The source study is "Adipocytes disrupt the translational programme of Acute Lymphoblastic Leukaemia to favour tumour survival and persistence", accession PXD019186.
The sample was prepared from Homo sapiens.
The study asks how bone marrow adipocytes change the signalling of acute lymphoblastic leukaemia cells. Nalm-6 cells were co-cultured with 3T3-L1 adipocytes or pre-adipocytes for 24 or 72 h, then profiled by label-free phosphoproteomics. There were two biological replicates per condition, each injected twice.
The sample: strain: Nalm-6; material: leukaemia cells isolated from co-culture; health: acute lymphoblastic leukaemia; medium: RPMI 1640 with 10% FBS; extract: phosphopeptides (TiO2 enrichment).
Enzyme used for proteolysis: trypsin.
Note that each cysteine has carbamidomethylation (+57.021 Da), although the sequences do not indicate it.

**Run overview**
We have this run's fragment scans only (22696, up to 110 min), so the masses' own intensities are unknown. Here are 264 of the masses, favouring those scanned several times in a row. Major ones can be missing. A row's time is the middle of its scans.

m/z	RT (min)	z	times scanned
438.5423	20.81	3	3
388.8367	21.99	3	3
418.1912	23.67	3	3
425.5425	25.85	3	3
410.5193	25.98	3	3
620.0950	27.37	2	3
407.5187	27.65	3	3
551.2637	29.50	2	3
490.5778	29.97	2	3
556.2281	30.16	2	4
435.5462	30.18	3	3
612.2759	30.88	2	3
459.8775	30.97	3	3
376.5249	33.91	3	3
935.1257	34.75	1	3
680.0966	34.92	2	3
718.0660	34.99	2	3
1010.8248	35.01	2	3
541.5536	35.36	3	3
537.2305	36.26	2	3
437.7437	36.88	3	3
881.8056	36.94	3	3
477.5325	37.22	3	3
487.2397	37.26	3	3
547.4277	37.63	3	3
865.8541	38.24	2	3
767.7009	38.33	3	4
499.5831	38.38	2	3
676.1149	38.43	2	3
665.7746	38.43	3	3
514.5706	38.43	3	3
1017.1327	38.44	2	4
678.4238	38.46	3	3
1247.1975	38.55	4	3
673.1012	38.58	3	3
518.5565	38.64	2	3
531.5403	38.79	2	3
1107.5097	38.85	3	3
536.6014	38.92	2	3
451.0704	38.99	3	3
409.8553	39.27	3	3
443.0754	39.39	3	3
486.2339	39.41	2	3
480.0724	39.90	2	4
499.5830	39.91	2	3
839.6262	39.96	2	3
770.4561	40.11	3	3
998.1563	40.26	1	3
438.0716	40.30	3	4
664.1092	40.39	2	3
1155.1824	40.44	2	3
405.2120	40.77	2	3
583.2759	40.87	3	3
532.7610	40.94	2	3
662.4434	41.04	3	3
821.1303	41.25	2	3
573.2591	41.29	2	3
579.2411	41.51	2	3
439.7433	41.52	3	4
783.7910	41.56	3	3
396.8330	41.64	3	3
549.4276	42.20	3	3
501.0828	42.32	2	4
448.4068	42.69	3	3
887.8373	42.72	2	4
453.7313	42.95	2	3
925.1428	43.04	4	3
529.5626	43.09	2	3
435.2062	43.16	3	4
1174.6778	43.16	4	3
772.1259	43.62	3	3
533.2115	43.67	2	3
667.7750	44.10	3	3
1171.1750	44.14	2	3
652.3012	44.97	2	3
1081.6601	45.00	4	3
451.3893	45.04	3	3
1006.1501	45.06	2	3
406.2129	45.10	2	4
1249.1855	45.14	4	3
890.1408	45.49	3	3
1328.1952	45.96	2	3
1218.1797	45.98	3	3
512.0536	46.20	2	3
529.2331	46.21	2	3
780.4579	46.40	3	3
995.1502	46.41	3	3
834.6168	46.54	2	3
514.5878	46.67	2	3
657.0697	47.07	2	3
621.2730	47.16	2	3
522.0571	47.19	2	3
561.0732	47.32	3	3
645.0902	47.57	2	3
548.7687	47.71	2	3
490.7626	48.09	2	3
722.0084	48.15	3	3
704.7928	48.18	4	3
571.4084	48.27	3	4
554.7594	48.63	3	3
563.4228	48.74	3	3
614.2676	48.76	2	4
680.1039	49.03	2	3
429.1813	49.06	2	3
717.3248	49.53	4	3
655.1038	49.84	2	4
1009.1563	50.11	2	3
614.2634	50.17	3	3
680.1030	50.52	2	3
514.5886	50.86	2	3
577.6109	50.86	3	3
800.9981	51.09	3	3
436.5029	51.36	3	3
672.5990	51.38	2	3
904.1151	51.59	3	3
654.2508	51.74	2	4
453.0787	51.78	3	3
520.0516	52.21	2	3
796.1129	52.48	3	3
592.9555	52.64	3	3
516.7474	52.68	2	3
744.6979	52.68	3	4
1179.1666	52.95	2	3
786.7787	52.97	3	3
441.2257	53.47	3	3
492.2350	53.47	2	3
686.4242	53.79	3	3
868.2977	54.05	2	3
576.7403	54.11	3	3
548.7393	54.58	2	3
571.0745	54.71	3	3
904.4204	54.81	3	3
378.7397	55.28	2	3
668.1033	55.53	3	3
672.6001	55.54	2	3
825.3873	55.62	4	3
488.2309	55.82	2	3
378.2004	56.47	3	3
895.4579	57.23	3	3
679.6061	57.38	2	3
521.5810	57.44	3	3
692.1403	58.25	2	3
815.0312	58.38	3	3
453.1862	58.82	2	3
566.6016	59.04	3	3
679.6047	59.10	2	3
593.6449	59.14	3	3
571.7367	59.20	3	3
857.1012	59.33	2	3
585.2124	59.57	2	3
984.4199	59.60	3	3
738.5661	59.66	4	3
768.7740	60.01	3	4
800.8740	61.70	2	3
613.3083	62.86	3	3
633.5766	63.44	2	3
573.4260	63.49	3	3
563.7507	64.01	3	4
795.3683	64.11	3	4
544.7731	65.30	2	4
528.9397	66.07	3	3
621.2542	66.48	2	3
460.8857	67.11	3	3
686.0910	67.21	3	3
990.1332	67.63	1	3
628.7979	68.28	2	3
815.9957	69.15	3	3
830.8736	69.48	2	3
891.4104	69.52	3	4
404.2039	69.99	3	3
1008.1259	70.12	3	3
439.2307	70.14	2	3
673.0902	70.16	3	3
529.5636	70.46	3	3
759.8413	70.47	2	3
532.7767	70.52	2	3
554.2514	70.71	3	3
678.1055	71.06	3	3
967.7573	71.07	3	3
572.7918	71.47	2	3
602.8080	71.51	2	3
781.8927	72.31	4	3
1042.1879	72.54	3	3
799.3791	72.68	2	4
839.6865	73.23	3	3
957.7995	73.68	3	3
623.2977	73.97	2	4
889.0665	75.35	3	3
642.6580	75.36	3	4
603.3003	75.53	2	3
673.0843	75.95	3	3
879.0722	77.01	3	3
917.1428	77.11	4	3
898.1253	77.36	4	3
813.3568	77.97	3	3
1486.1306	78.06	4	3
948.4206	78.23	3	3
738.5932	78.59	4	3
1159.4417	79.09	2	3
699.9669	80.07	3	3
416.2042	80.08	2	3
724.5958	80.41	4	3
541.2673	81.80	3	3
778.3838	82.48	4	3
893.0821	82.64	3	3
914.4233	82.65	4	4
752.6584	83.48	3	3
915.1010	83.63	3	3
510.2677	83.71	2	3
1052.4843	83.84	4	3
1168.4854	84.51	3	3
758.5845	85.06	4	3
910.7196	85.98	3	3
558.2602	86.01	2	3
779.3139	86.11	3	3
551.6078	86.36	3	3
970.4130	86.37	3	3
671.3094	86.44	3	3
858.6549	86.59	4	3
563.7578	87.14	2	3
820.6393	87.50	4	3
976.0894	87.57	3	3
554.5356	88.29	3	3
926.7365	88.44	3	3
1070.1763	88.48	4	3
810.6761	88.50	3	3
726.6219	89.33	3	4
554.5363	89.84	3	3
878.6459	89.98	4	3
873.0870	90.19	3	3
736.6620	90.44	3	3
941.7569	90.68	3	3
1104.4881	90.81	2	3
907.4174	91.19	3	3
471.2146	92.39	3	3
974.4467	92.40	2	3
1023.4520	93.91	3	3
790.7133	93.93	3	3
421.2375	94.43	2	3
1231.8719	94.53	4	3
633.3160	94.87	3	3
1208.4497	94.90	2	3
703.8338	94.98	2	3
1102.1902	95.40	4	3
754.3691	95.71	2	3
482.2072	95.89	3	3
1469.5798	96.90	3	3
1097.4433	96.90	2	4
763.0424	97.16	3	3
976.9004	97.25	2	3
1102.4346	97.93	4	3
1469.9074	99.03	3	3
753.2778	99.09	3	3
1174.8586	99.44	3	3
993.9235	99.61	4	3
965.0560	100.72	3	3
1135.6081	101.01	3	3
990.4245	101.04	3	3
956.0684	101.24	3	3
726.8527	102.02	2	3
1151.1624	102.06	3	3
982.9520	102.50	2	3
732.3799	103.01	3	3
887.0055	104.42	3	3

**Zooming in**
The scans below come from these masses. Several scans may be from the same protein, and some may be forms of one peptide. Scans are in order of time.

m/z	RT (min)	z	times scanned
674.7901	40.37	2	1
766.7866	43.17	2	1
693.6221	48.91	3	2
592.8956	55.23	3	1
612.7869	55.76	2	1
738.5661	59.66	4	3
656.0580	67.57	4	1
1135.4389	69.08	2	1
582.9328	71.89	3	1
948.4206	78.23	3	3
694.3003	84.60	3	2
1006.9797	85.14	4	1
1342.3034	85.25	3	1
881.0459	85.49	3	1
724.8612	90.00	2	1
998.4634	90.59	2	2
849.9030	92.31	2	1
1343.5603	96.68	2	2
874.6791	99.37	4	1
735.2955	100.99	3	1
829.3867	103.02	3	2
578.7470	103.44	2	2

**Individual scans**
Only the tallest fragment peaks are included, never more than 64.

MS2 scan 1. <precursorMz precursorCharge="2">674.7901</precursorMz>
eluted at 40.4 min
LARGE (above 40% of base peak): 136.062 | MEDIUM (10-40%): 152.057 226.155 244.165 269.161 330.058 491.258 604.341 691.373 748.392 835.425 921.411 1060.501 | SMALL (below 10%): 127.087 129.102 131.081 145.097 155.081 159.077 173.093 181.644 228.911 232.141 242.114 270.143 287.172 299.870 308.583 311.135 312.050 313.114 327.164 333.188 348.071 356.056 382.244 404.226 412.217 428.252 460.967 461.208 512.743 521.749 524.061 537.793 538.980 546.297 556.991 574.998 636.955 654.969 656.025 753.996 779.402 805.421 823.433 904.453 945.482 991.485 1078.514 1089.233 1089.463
Fragment matches:
y2: 232.141
y3: 333.188
y4: 404.226
y5: 491.258
y6: 604.341
y7: 691.373
y8: 748.392
y9: 835.425
y11: 1089.463
b2: 173.093
y10-H3PO4: 904.453
y11-H3PO4: 991.485
y12-H3PO4: 1078.514
b2-H2O: 155.081
b3-H2O: 242.114
a2: 145.097
Best candidate: ATSSS[Phospho]SGSLSATGR (prob. 0.55) / ATSS[Phospho]SSGSLSATGR (prob. 0.40)
The peaks do not settle the modification site.
Source protein: Lamin-B2 (LMNB2, Q03252)

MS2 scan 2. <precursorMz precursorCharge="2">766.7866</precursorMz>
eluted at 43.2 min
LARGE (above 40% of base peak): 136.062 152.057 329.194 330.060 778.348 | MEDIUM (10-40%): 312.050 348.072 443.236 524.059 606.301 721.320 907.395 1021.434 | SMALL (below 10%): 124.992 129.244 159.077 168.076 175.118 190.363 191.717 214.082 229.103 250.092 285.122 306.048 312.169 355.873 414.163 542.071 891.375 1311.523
Fragment matches:
y1: 175.118
y3: 329.194
y4: 443.236
y5: 606.301
y6: 721.320
y7: 778.348
y8: 907.395
y9: 1021.434
b2: 159.077
y3-NH3: 312.169
b4-H3PO4: 285.122
b5-H3PO4: 414.163
Best candidate: ASGS[Phospho]ENEGDYNPGR (prob. 0.85) / AS[Phospho]GSENEGDYNPGR (prob. 0.15)
The peaks do not settle the modification site.
Source protein: DNA topoisomerase 2-beta (TOP2B, Q02880)

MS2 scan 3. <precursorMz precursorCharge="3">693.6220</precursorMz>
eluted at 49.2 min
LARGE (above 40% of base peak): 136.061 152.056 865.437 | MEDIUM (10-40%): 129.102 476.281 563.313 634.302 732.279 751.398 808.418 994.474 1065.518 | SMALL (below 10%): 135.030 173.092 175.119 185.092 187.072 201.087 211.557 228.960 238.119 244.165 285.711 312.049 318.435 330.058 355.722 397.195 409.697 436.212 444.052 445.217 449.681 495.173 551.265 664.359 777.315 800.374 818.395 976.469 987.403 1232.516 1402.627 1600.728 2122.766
Fragment matches:
y1: 175.119
y4: 476.281
y5: 563.313
y6: 664.359
y7: 751.398
y8: 808.418
y9: 865.437
y10: 994.474
y11: 1065.518
b4: 495.173
y10-H2O: 976.469
b4-H3PO4: 397.195
b6-H3PO4: 551.265
b7-H3PO4: 732.279
b10-H3PO4: 987.403
internal AE-CO: 173.092
internal PS: 185.092
internal EG: 187.072
internal AE: 201.087
Best candidate: GNS[Phospho]RPGT[Phospho]PSAEGGSTSSTLR (prob. 0.90) / GNS[Phospho]RPGTPS[Phospho]AEGGSTSSTLR (prob. 0.10)
The peaks do not settle the modification site.
Source protein: General transcription factor IIF subunit 1 (GTF2F1, P35269)

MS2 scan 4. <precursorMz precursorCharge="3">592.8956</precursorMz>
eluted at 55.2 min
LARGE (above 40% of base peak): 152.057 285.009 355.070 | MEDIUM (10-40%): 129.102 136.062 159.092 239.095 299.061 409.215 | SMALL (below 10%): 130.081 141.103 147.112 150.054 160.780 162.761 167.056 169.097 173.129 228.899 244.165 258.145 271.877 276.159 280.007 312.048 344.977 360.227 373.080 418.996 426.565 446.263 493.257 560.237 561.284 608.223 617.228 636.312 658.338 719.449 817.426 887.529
Fragment matches:
y1: 147.112
y2: 276.159
y4: 446.263
y5: 561.284
y6: 658.338
y1-H2O: 129.102
y2-H2O: 258.145
b12-H3PO4++: 617.228
p-H3PO4+++: 560.237
Best candidate: SSGHS[Phospho]SSELS[Phospho]PDAVEK (prob. 0.20) / SS[Phospho]GHSSSELS[Phospho]PDAVEK (prob. 0.20) / S[Phospho]SGHSSSELS[Phospho]PDAVEK (prob. 0.15) / SSGHSSS[Phospho]ELS[Phospho]PDAVEK (prob. 0.15) / something unlisted (prob. 0.30)
The peaks do not settle the modification site.
Source protein: Serine/arginine repetitive matrix protein 2 (SRRM2, Q9UQ35), if the peptide is right

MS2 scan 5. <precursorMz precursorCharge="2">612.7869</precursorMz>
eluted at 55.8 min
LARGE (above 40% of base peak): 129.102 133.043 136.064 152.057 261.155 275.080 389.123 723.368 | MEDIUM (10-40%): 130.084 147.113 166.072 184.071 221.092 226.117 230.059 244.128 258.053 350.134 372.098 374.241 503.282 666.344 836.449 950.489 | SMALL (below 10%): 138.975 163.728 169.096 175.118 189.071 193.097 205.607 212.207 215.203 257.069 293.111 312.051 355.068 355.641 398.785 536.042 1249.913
Fragment matches:
y1: 147.113
y2: 261.155
y3: 374.241
y4: 503.282
y5: 666.344
y6: 723.368
y7: 836.449
y8: 950.489
b2: 275.080
b3: 389.123
y1-H2O: 129.102
y1-NH3: 130.084
y2-NH3: 244.128
b2-H2O: 257.069
b2-NH3: 258.053
b3-NH3: 372.098
a1: 133.043
internal GY-CO: 193.097
internal GY: 221.092
internal YE: 293.111
internal GYE: 350.134
Best candidate: CNNLGYEINK (prob. 0.99)
Source protein: Lipoprotein lipase (LPL, P06858)

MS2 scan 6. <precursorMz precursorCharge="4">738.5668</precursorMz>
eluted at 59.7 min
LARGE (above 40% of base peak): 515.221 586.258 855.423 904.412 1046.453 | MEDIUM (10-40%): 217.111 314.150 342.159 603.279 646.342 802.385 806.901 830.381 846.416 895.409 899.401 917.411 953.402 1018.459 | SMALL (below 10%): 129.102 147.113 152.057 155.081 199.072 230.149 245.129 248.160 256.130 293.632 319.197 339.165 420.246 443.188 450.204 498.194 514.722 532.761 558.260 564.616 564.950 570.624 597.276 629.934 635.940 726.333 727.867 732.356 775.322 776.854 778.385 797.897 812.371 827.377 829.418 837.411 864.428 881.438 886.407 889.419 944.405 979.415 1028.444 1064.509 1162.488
Fragment matches:
y1: 147.113
y2: 248.160
y3: 319.197
y4: 420.246
y6: 646.342
y13++: 775.322
y17++: 953.402
y17+++: 635.940
b5: 515.221
b6: 586.258
b6++: 293.632
b7++: 342.159
b8: 830.381
b9: 917.411
b10: 1046.453
y1-H2O: 129.102
y2-H2O: 230.149
y9-H3PO4: 979.415
y13-H3PO4++: 726.333
y14-H3PO4++: 776.854
y15-H3PO4++: 827.377
y17-H3PO4++: 904.412
y17-H2O++: 944.405
b5-NH3: 498.194
b8-H2O: 812.371
b9-H2O: 899.401
b9-H2O++: 450.204
b10-H2O: 1028.444
b10-H2O++: 514.722
a6: 558.260
a8: 802.385
a9: 889.419
a10: 1018.459
internal PG: 155.081
internal PF: 245.129
internal PGT: 256.130
Best candidate: RGEGDAPFSEPGTTSTQRPS[Phospho]S[Phospho]PETATK (prob. 0.55) / RGEGDAPFSEPGTTS[Phospho]TQRPSS[Phospho]PETATK (prob. 0.20) / RGEGDAPFSEPGTTST[Phospho]QRPSS[Phospho]PETATK (prob. 0.10) / RGEGDAPFSEPGTTS[Phospho]TQRPS[Phospho]SPETATK (prob. 0.05)
The peaks do not settle the modification site.
Source protein: Serine/arginine repetitive matrix protein 2 (SRRM2, Q9UQ35)

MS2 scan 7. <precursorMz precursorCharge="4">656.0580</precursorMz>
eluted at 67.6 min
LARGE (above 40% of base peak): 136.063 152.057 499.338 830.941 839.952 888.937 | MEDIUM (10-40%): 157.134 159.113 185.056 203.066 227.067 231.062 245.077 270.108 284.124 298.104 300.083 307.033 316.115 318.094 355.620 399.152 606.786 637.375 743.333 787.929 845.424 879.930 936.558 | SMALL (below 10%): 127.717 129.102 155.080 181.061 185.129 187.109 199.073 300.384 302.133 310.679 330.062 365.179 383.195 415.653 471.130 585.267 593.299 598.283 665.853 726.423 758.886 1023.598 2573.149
Fragment matches:
y4: 499.338
y16++: 845.424
y17++: 888.937
b2: 245.077
b3: 316.115
y1-H2O: 129.102
y7-H3PO4: 726.423
y9-H3PO4: 936.558
y10-H3PO4: 1023.598
y17-H3PO4++: 839.952
y17-H2O++: 879.930
b2-H2O: 227.067
b3-H2O: 298.104
internal DSV-H2O: 284.124
internal DDS-H2O: 300.083
internal DSV: 302.133
internal DDS: 318.094
Best candidate: EDALDDSVSSSSVHASPLASS[Phospho]PVRK (prob. 0.60) / EDALDDSVSSSSVHASPLAS[Phospho]SPVRK (prob. 0.20) / something unlisted (prob. 0.20)
The peaks do not settle the modification site.
Source protein: E3 SUMO-protein ligase RanBP2 (RANBP2, P49792) (or a close relative)

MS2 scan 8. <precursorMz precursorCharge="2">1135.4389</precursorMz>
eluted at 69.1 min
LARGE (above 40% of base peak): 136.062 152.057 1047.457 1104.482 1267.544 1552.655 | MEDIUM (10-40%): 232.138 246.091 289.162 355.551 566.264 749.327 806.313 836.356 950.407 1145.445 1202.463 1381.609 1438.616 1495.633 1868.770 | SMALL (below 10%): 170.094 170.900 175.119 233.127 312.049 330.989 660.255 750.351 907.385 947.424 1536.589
Fragment matches:
y1: 175.119
y2: 232.138
y3: 289.162
y6: 566.264
y13: 1145.445
y14: 1202.463
y17: 1536.589
b2: 246.091
y9-H3PO4: 749.327
y10-H3PO4: 836.356
y12-H3PO4: 950.407
y13-H3PO4: 1047.457
y14-H3PO4: 1104.482
y15-H3PO4: 1267.544
y16-H3PO4: 1381.609
y17-H3PO4: 1438.616
y18-H3PO4: 1495.633
y19-H3PO4: 1552.655
b7-NH3: 660.255
Best candidate: NMGGPYGGGNYGPGGSGGS[Phospho]GGYGGR (prob. 0.90) / NMGGPYGGGNYGPGGS[Phospho]GGSGGYGGR (prob. 0.05)
The peaks do not settle the modification site.
Source protein: Heterogeneous nuclear ribonucleoproteins A2/B1 (HNRNPA2B1, P22626)

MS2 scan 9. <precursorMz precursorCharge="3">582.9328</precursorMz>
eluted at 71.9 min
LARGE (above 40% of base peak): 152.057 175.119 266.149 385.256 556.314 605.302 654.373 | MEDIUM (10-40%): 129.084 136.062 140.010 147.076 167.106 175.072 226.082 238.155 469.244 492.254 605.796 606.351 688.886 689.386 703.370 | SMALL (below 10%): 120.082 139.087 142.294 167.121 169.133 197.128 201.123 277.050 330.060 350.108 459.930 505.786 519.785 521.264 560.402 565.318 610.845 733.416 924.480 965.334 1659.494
Fragment matches:
y1: 175.119
y3: 385.256
y10++: 605.302
y12++: 703.370
y12+++: 469.244
b2: 175.072
y9-H3PO4++: 505.786
y10-H3PO4++: 556.314
y12-H3PO4++: 654.373
a2: 147.076
internal PV-CO: 169.133
internal PV: 197.128
internal VT: 201.123
Best candidate: SSS[Phospho]PVTELASRS[Phospho]PIR (prob. 0.75) / SSS[Phospho]PVTELAS[Phospho]RSPIR (prob. 0.10) / something unlisted (prob. 0.15)
The peaks do not settle the modification site.
Source protein: Serine/arginine repetitive matrix protein 2 (SRRM2, Q9UQ35)

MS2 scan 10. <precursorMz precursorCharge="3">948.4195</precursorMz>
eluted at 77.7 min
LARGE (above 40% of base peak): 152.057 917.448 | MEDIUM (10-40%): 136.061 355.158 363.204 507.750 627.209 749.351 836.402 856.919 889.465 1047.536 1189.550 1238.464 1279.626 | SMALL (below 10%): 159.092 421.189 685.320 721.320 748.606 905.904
Fragment matches:
y4: 421.189
y8: 749.351
y9: 836.402
b8: 721.320
b10: 917.448
b11++: 507.750
b14: 1279.626
Best candidate: GGPTSHPSPVPPPASS[Phospho]PS[Phospho]PLSGSALCGGK (prob. 0.40) / GGPTSHPSPVPPPASSPS[Phospho]PLS[Phospho]GSALCGGK (prob. 0.10) / GGPTSHPSPVPPPASS[Phospho]PSPLS[Phospho]GSALCGGK (prob. 0.10) / GGPTSHPSPVPPPAS[Phospho]SPS[Phospho]PLSGSALCGGK (prob. 0.10) / something unlisted (prob. 0.30)
The peaks do not settle the modification site.
Source protein: Transcription initiation factor TFIID subunit 6 (TAF6, P49848), if the peptide is right

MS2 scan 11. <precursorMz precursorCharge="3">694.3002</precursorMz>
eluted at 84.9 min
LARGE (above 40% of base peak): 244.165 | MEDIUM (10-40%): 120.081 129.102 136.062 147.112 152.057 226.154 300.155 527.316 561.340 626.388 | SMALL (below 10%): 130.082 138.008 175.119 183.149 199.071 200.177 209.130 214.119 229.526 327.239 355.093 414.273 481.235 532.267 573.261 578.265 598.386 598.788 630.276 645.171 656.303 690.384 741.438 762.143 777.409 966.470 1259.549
Fragment matches:
y1: 147.112
y2: 244.165
y4: 414.273
y5: 561.340
y6: 690.384
y7: 777.409
b3: 327.239
b5: 527.316
b6: 626.388
y1-H2O: 129.102
y2-H2O: 226.154
y9-H3PO4++: 481.235
a2: 200.177
internal VN: 214.119
internal VEA: 300.155
imm F: 120.081
Best candidate: KVVEAVNS[Phospho]DS[Phospho]DSEFGIPK (prob. 0.90)
Source protein: DNA topoisomerase 2-beta (TOP2B, Q02880)

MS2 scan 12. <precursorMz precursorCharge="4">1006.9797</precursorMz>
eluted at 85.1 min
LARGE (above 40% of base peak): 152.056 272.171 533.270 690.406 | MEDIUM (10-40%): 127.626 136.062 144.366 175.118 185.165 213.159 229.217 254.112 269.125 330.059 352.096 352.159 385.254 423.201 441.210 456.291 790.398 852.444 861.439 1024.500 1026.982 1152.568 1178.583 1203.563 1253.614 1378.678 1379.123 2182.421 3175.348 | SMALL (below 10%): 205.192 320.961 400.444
Fragment matches:
y1: 175.118
y2: 272.171
y3: 385.254
y6: 690.406
y10: 1178.583
y12: 1378.678
b2: 213.159
b5: 456.291
y23-H3PO4++: 1203.563
y26-H2O++: 1379.123
a2: 185.165
internal PGN: 269.125
internal PGNTA: 441.210
Best candidate: IVVGSSVAPGNTAPSPSSPTS[Phospho]PTSDATTSLEMNNPHAIPR (prob. 0.20) / IVVGSSVAPGNTAPSPSS[Phospho]PTSPTSDATTSLEMNNPHAIPR (prob. 0.15) / something unlisted (prob. 0.65)
The peaks do not settle the modification site.
Source protein: Protein numb homolog (NUMB, P49757), if the peptide is right

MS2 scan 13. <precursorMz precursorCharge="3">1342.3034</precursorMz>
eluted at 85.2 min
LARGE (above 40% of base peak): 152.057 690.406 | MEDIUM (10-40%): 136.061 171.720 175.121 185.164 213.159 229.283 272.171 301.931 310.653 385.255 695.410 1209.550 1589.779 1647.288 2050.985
Fragment matches:
y1: 175.121
y2: 272.171
y3: 385.255
y6: 690.406
b2: 213.159
b8-H2O: 695.410
a2: 185.164
Best candidate: IVVGSSVAPGNTAPSPSSPTS[Phospho]PTSDATTSLEMNNPHAIPR (prob. 0.10) / IVVGSSVAPGNTAPSPSS[Phospho]PTSPTSDATTSLEMNNPHAIPR (prob. 0.10) / IVVGSSVAPGNTAPS[Phospho]PSSPTSPTSDATTSLEMNNPHAIPR (prob. 0.10) / IVVGSS[Phospho]VAPGNTAPSPSSPTSPTSDATTSLEMNNPHAIPR (prob. 0.05) / something unlisted (prob. 0.65)
The peaks do not settle the modification site.
Source protein: Protein numb homolog (NUMB, P49757), if the peptide is right

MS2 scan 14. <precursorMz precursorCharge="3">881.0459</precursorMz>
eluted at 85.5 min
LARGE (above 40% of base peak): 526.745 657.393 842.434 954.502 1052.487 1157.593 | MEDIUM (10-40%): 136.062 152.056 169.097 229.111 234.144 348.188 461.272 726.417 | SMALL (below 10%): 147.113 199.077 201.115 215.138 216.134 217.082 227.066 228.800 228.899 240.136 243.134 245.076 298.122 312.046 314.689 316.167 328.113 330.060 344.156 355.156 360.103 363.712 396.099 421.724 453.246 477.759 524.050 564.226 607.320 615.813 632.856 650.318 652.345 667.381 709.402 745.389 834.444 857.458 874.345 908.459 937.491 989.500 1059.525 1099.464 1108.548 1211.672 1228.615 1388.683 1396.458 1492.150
Fragment matches:
y1: 147.113
y2: 234.144
y3: 348.188
y4: 461.272
y6: 657.393
y9: 1052.487
y9++: 526.745
b8: 874.345
y2-H2O: 216.134
y7-H3PO4: 726.417
y7-H3PO4++: 363.712
y8-H3PO4: 857.458
y9-H3PO4: 954.502
y9-H3PO4++: 477.759
y12-H3PO4++: 650.318
internal NTQ: 344.156
internal DED: 360.103
internal PMS[Phospho]: 396.099
Best candidate: IDEDGENTQIEDTEPMS[Phospho]PVLNSK (prob. 0.90)
Source protein: TP53-binding protein 1 (TP53BP1, Q12888)

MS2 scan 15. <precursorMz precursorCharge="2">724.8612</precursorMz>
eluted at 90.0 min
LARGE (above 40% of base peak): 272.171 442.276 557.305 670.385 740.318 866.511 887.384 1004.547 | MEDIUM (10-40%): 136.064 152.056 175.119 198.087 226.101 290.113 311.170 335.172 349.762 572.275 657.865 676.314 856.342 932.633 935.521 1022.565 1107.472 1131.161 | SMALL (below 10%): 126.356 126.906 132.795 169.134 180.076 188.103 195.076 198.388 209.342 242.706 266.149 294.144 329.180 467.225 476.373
Fragment matches:
y1: 175.119
y2: 272.171
y4: 442.276
y5: 557.305
y6: 670.385
y8: 866.511
b3: 329.180
y9-H3PO4: 935.521
y10-H3PO4: 1022.565
b2-H2O: 198.087
b3-H2O: 311.170
a2: 188.103
Best candidate: QSISS[Phospho]PVLDAVPR (prob. 0.90) / QSIS[Phospho]SPVLDAVPR (prob. 0.05)
The peaks do not settle the modification site.
Source protein: Serine/arginine repetitive matrix protein 2 (SRRM2, Q9UQ35)

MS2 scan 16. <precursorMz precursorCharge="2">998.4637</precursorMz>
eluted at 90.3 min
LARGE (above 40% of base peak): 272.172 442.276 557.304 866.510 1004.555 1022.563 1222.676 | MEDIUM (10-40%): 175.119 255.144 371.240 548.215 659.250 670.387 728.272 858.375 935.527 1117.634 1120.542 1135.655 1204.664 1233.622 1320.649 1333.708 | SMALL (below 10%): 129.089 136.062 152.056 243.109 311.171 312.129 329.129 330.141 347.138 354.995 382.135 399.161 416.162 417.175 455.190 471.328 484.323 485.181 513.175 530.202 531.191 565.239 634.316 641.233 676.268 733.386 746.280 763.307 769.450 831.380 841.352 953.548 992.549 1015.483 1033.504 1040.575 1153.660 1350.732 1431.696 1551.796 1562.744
Relative to scan 15, the neutral mass is about 547.20 Da heavier. Shared peaks include that scan's y1, y2, y4, y5, y6 and y8.
Fragment matches:
y1: 175.119
y2: 272.172
y3: 371.240
y4: 442.276
y5: 557.304
y6: 670.387
y7: 769.450
y8: 866.510
y9: 1033.504
y10: 1120.542
y11: 1233.622
y12: 1320.649
y14: 1562.744
b4: 347.138
b6: 548.215
b7: 676.268
b8: 763.307
y2-NH3: 255.144
y9-H3PO4: 935.527
y10-H3PO4: 1022.563
y11-H3PO4: 1135.655
y12-H3PO4: 1222.676
y13-H3PO4: 1350.732
y13-NH3: 1431.696
y15-H3PO4: 1551.796
b4-H2O: 329.129
b5-H2O: 416.162
b6-H2O: 530.202
b6-NH3: 531.191
b7-NH3: 659.250
b8-NH3: 746.280
b9-H2O: 858.375
internal NQ: 243.109
internal SNQ-H2O: 312.129
internal SNQ: 330.141
internal SSNQ: 417.175
Best candidate: AGMSSNQSISS[Phospho]PVLDAVPR (prob. 0.99)
Source protein: Serine/arginine repetitive matrix protein 2 (SRRM2, Q9UQ35)

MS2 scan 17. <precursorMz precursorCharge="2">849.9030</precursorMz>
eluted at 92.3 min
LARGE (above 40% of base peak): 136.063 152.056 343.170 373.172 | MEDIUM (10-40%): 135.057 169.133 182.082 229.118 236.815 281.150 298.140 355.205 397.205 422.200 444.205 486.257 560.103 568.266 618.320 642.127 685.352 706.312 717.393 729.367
Fragment matches:
y1: 182.082
y2: 281.150
b2: 229.118
b5: 486.257
b7: 685.352
b3-H2O: 298.140
b4-H2O: 397.205
internal DSVA: 373.172
Best candidate: IDSVAAQPTATS[Phospho]PVVY (prob. 0.75) / IDSVAAQPTAT[Phospho]SPVVY (prob. 0.10) / IDSVAAQPT[Phospho]ATSPVVY (prob. 0.05)
The peaks do not settle the modification site.
Source protein: Nuclear pore complex protein Nup153 (NUP153, P49790)

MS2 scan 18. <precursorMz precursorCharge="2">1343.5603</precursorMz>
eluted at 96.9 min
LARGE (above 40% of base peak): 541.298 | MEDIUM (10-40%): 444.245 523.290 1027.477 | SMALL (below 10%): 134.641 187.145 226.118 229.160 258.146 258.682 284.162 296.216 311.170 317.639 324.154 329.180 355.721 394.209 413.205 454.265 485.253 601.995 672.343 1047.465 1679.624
Fragment matches:
y4: 444.245
y5: 541.298
y6: 672.343
y9: 1027.477
y3-H2O: 329.180
y5-H2O: 523.290
b3-H3PO4: 284.162
b5-H3PO4: 454.265
a2: 187.145
internal PPE: 324.154
Best candidate: TLS[Phospho]VAAAFNEDEDSEPEEMPPEAK (prob. 0.45) / TLSVAAAFNEDEDS[Phospho]EPEEMPPEAK (prob. 0.30) / T[Phospho]LSVAAAFNEDEDSEPEEMPPEAK (prob. 0.15)
The peaks do not settle the modification site.
Source protein: PEST proteolytic signal-containing nuclear protein (PCNP, Q8WW12)

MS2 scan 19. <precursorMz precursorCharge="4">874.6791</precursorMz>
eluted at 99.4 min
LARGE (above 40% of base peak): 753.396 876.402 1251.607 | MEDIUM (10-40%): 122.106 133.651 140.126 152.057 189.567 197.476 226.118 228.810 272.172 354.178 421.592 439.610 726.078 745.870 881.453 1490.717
Fragment matches:
y2: 272.172
y6: 753.396
y7: 881.453
y11: 1251.607
y14: 1490.717
y14++: 745.870
internal PQ: 226.118
internal PQQ: 354.178
Best candidate: [Gln->pyro-Glu]-QT[Phospho]PTPPTTQLPQQVQPSLPAAPSADQPQQQPR (prob. 0.25) / [Gln->pyro-Glu]-QTPT[Phospho]PPTTQLPQQVQPSLPAAPSADQPQQQPR (prob. 0.20) / something unlisted (prob. 0.55)
The peaks do not settle the modification site.
Source protein: Histone acetyltransferase p300 (EP300, Q09472), if the peptide is right

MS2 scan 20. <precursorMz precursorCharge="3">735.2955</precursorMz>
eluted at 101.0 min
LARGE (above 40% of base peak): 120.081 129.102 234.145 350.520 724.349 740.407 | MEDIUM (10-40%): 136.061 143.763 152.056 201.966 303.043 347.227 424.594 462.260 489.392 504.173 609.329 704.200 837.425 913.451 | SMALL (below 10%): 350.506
Fragment matches:
y2: 234.145
y3: 347.227
y4: 462.260
y5: 609.329
y6: 724.349
y7: 837.425
y1-H2O: 129.102
imm F: 120.081
Best candidate: KS[Phospho]PVFS[Phospho]DEDSDLDFDISK (prob. 0.35) / KS[Phospho]PVFSDEDS[Phospho]DLDFDISK (prob. 0.35) / KSPVFS[Phospho]DEDS[Phospho]DLDFDISK (prob. 0.20)
The peaks do not settle the modification site.
Source protein: U3 small nucleolar ribonucleoprotein protein MPP10 (MPHOSPH10, O00566)

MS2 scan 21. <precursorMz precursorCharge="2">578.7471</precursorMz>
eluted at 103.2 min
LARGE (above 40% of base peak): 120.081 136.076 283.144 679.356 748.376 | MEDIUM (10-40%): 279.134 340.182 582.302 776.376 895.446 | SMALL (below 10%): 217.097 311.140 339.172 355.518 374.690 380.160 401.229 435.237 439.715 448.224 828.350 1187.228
Fragment matches:
y2: 279.134
y3: 435.237
y4: 582.302
y5: 679.356
y5++: 340.182
b2: 311.140
y6-H3PO4: 748.376
y6-H2O: 828.350
y6-H3PO4++: 374.690
y7-H3PO4: 895.446
y7-H3PO4++: 448.224
b3-H3PO4: 380.160
a2: 283.144
internal PFR: 401.229
imm F: 120.081
imm Y: 136.076
Best candidate: YFS[Phospho]PFRPY (prob. 0.99)
Source protein: Serine/arginine-rich splicing factor 9 (SRSF9, Q13242)

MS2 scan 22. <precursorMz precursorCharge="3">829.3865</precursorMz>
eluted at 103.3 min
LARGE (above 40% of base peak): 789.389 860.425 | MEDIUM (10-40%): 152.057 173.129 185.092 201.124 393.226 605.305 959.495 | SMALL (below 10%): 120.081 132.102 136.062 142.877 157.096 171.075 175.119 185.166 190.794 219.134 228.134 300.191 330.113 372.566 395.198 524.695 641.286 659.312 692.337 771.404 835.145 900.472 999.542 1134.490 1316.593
Fragment matches:
y1: 175.119
y3: 393.226
y5: 605.305
y6: 692.337
y7: 789.389
y7++: 395.198
y8: 860.425
y9: 959.495
b2: 201.124
b3: 300.191
b13-H3PO4: 1316.593
a2: 173.129
internal PS-CO: 157.096
internal PS: 185.092
internal VQ: 228.134
imm F: 120.081
Best candidate: SLVQDS[Phospho]LSTNSSDLVAPSPDAFR (prob. 0.25) / SLVQDSLSTNS[Phospho]SDLVAPSPDAFR (prob. 0.20) / SLVQDSLS[Phospho]TNSSDLVAPSPDAFR (prob. 0.20) / SLVQDSLSTNSS[Phospho]DLVAPSPDAFR (prob. 0.20) / something unlisted (prob. 0.15)
The peaks do not settle the modification site.
Source protein: TP53-binding protein 1 (TP53BP1, Q12888), if the peptide is right

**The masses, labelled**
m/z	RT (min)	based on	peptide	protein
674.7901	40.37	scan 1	ATSSS[Phospho]SGSLSATGR (site uncertain)	LMNB2
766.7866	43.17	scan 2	ASGS[Phospho]ENEGDYNPGR (site uncertain)	TOP2B
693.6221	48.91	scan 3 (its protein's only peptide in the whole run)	GNS[Phospho]RPGT[Phospho]PSAEGGSTSSTLR (site uncertain)	GTF2F1 (rests on one peptide)
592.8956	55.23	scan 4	SSGHS[Phospho]SSELS[Phospho]PDAVEK (only a guess)	SRRM2, if the peptide is right
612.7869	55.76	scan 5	CNNLGYEINK	LPL
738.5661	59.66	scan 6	RGEGDAPFSEPGTTSTQRPS[Phospho]S[Phospho]PETATK (site uncertain)	SRRM2
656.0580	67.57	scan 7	EDALDDSVSSSSVHASPLASS[Phospho]PVRK (site uncertain)	RANBP2 (or a close relative)
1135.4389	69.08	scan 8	NMGGPYGGGNYGPGGSGGS[Phospho]GGYGGR (site uncertain)	HNRNPA2B1
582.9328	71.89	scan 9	SSS[Phospho]PVTELASRS[Phospho]PIR (site uncertain)	SRRM2
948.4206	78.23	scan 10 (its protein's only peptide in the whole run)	GGPTSHPSPVPPPASS[Phospho]PS[Phospho]PLSGSALCGGK (only a guess)	TAF6, if the peptide is right (rests on one peptide)
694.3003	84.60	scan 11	KVVEAVNS[Phospho]DS[Phospho]DSEFGIPK	TOP2B
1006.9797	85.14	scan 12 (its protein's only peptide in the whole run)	IVVGSSVAPGNTAPSPSSPTS[Phospho]PTSDATTSLEMNNPHAIPR (only a guess)	NUMB, if the peptide is right (rests on one peptide)
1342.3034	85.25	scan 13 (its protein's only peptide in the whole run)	IVVGSSVAPGNTAPSPSSPTS[Phospho]PTSDATTSLEMNNPHAIPR (only a guess)	NUMB, if the peptide is right (rests on one peptide)
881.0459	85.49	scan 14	IDEDGENTQIEDTEPMS[Phospho]PVLNSK	TP53BP1
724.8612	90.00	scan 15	QSISS[Phospho]PVLDAVPR (site uncertain)	SRRM2
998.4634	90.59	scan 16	AGMSSNQSISS[Phospho]PVLDAVPR	SRRM2
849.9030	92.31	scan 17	IDSVAAQPTATS[Phospho]PVVY (site uncertain)	NUP153
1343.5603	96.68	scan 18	TLS[Phospho]VAAAFNEDEDSEPEEMPPEAK (site uncertain)	PCNP
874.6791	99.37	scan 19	[Gln->pyro-Glu]-QT[Phospho]PTPPTTQLPQQVQPSLPAAPSADQPQQQPR (only a guess)	EP300, if the peptide is right
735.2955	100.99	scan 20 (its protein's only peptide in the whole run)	KS[Phospho]PVFS[Phospho]DEDSDLDFDISK (site uncertain)	MPHOSPH10 (rests on one peptide)
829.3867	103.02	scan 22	SLVQDS[Phospho]LSTNSSDLVAPSPDAFR (only a guess)	TP53BP1, if the peptide is right
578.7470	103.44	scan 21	YFS[Phospho]PFRPY	SRSF9

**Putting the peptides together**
- Scans 2 and 11: 2 peptides of DNA topoisomerase 2-beta (TOP2B, Q02880). These scans cover residues 1515-1532 and 1549-1562 of its 1626 residues.
- Scans 6, 9, 15 and 16: 4 peptides of Serine/arginine repetitive matrix protein 2 (SRRM2, Q9UQ35). These scans cover residues 303-329, 1101-1115 and 1394-1412 of its 2752 residues. Scan 4 may belong here too.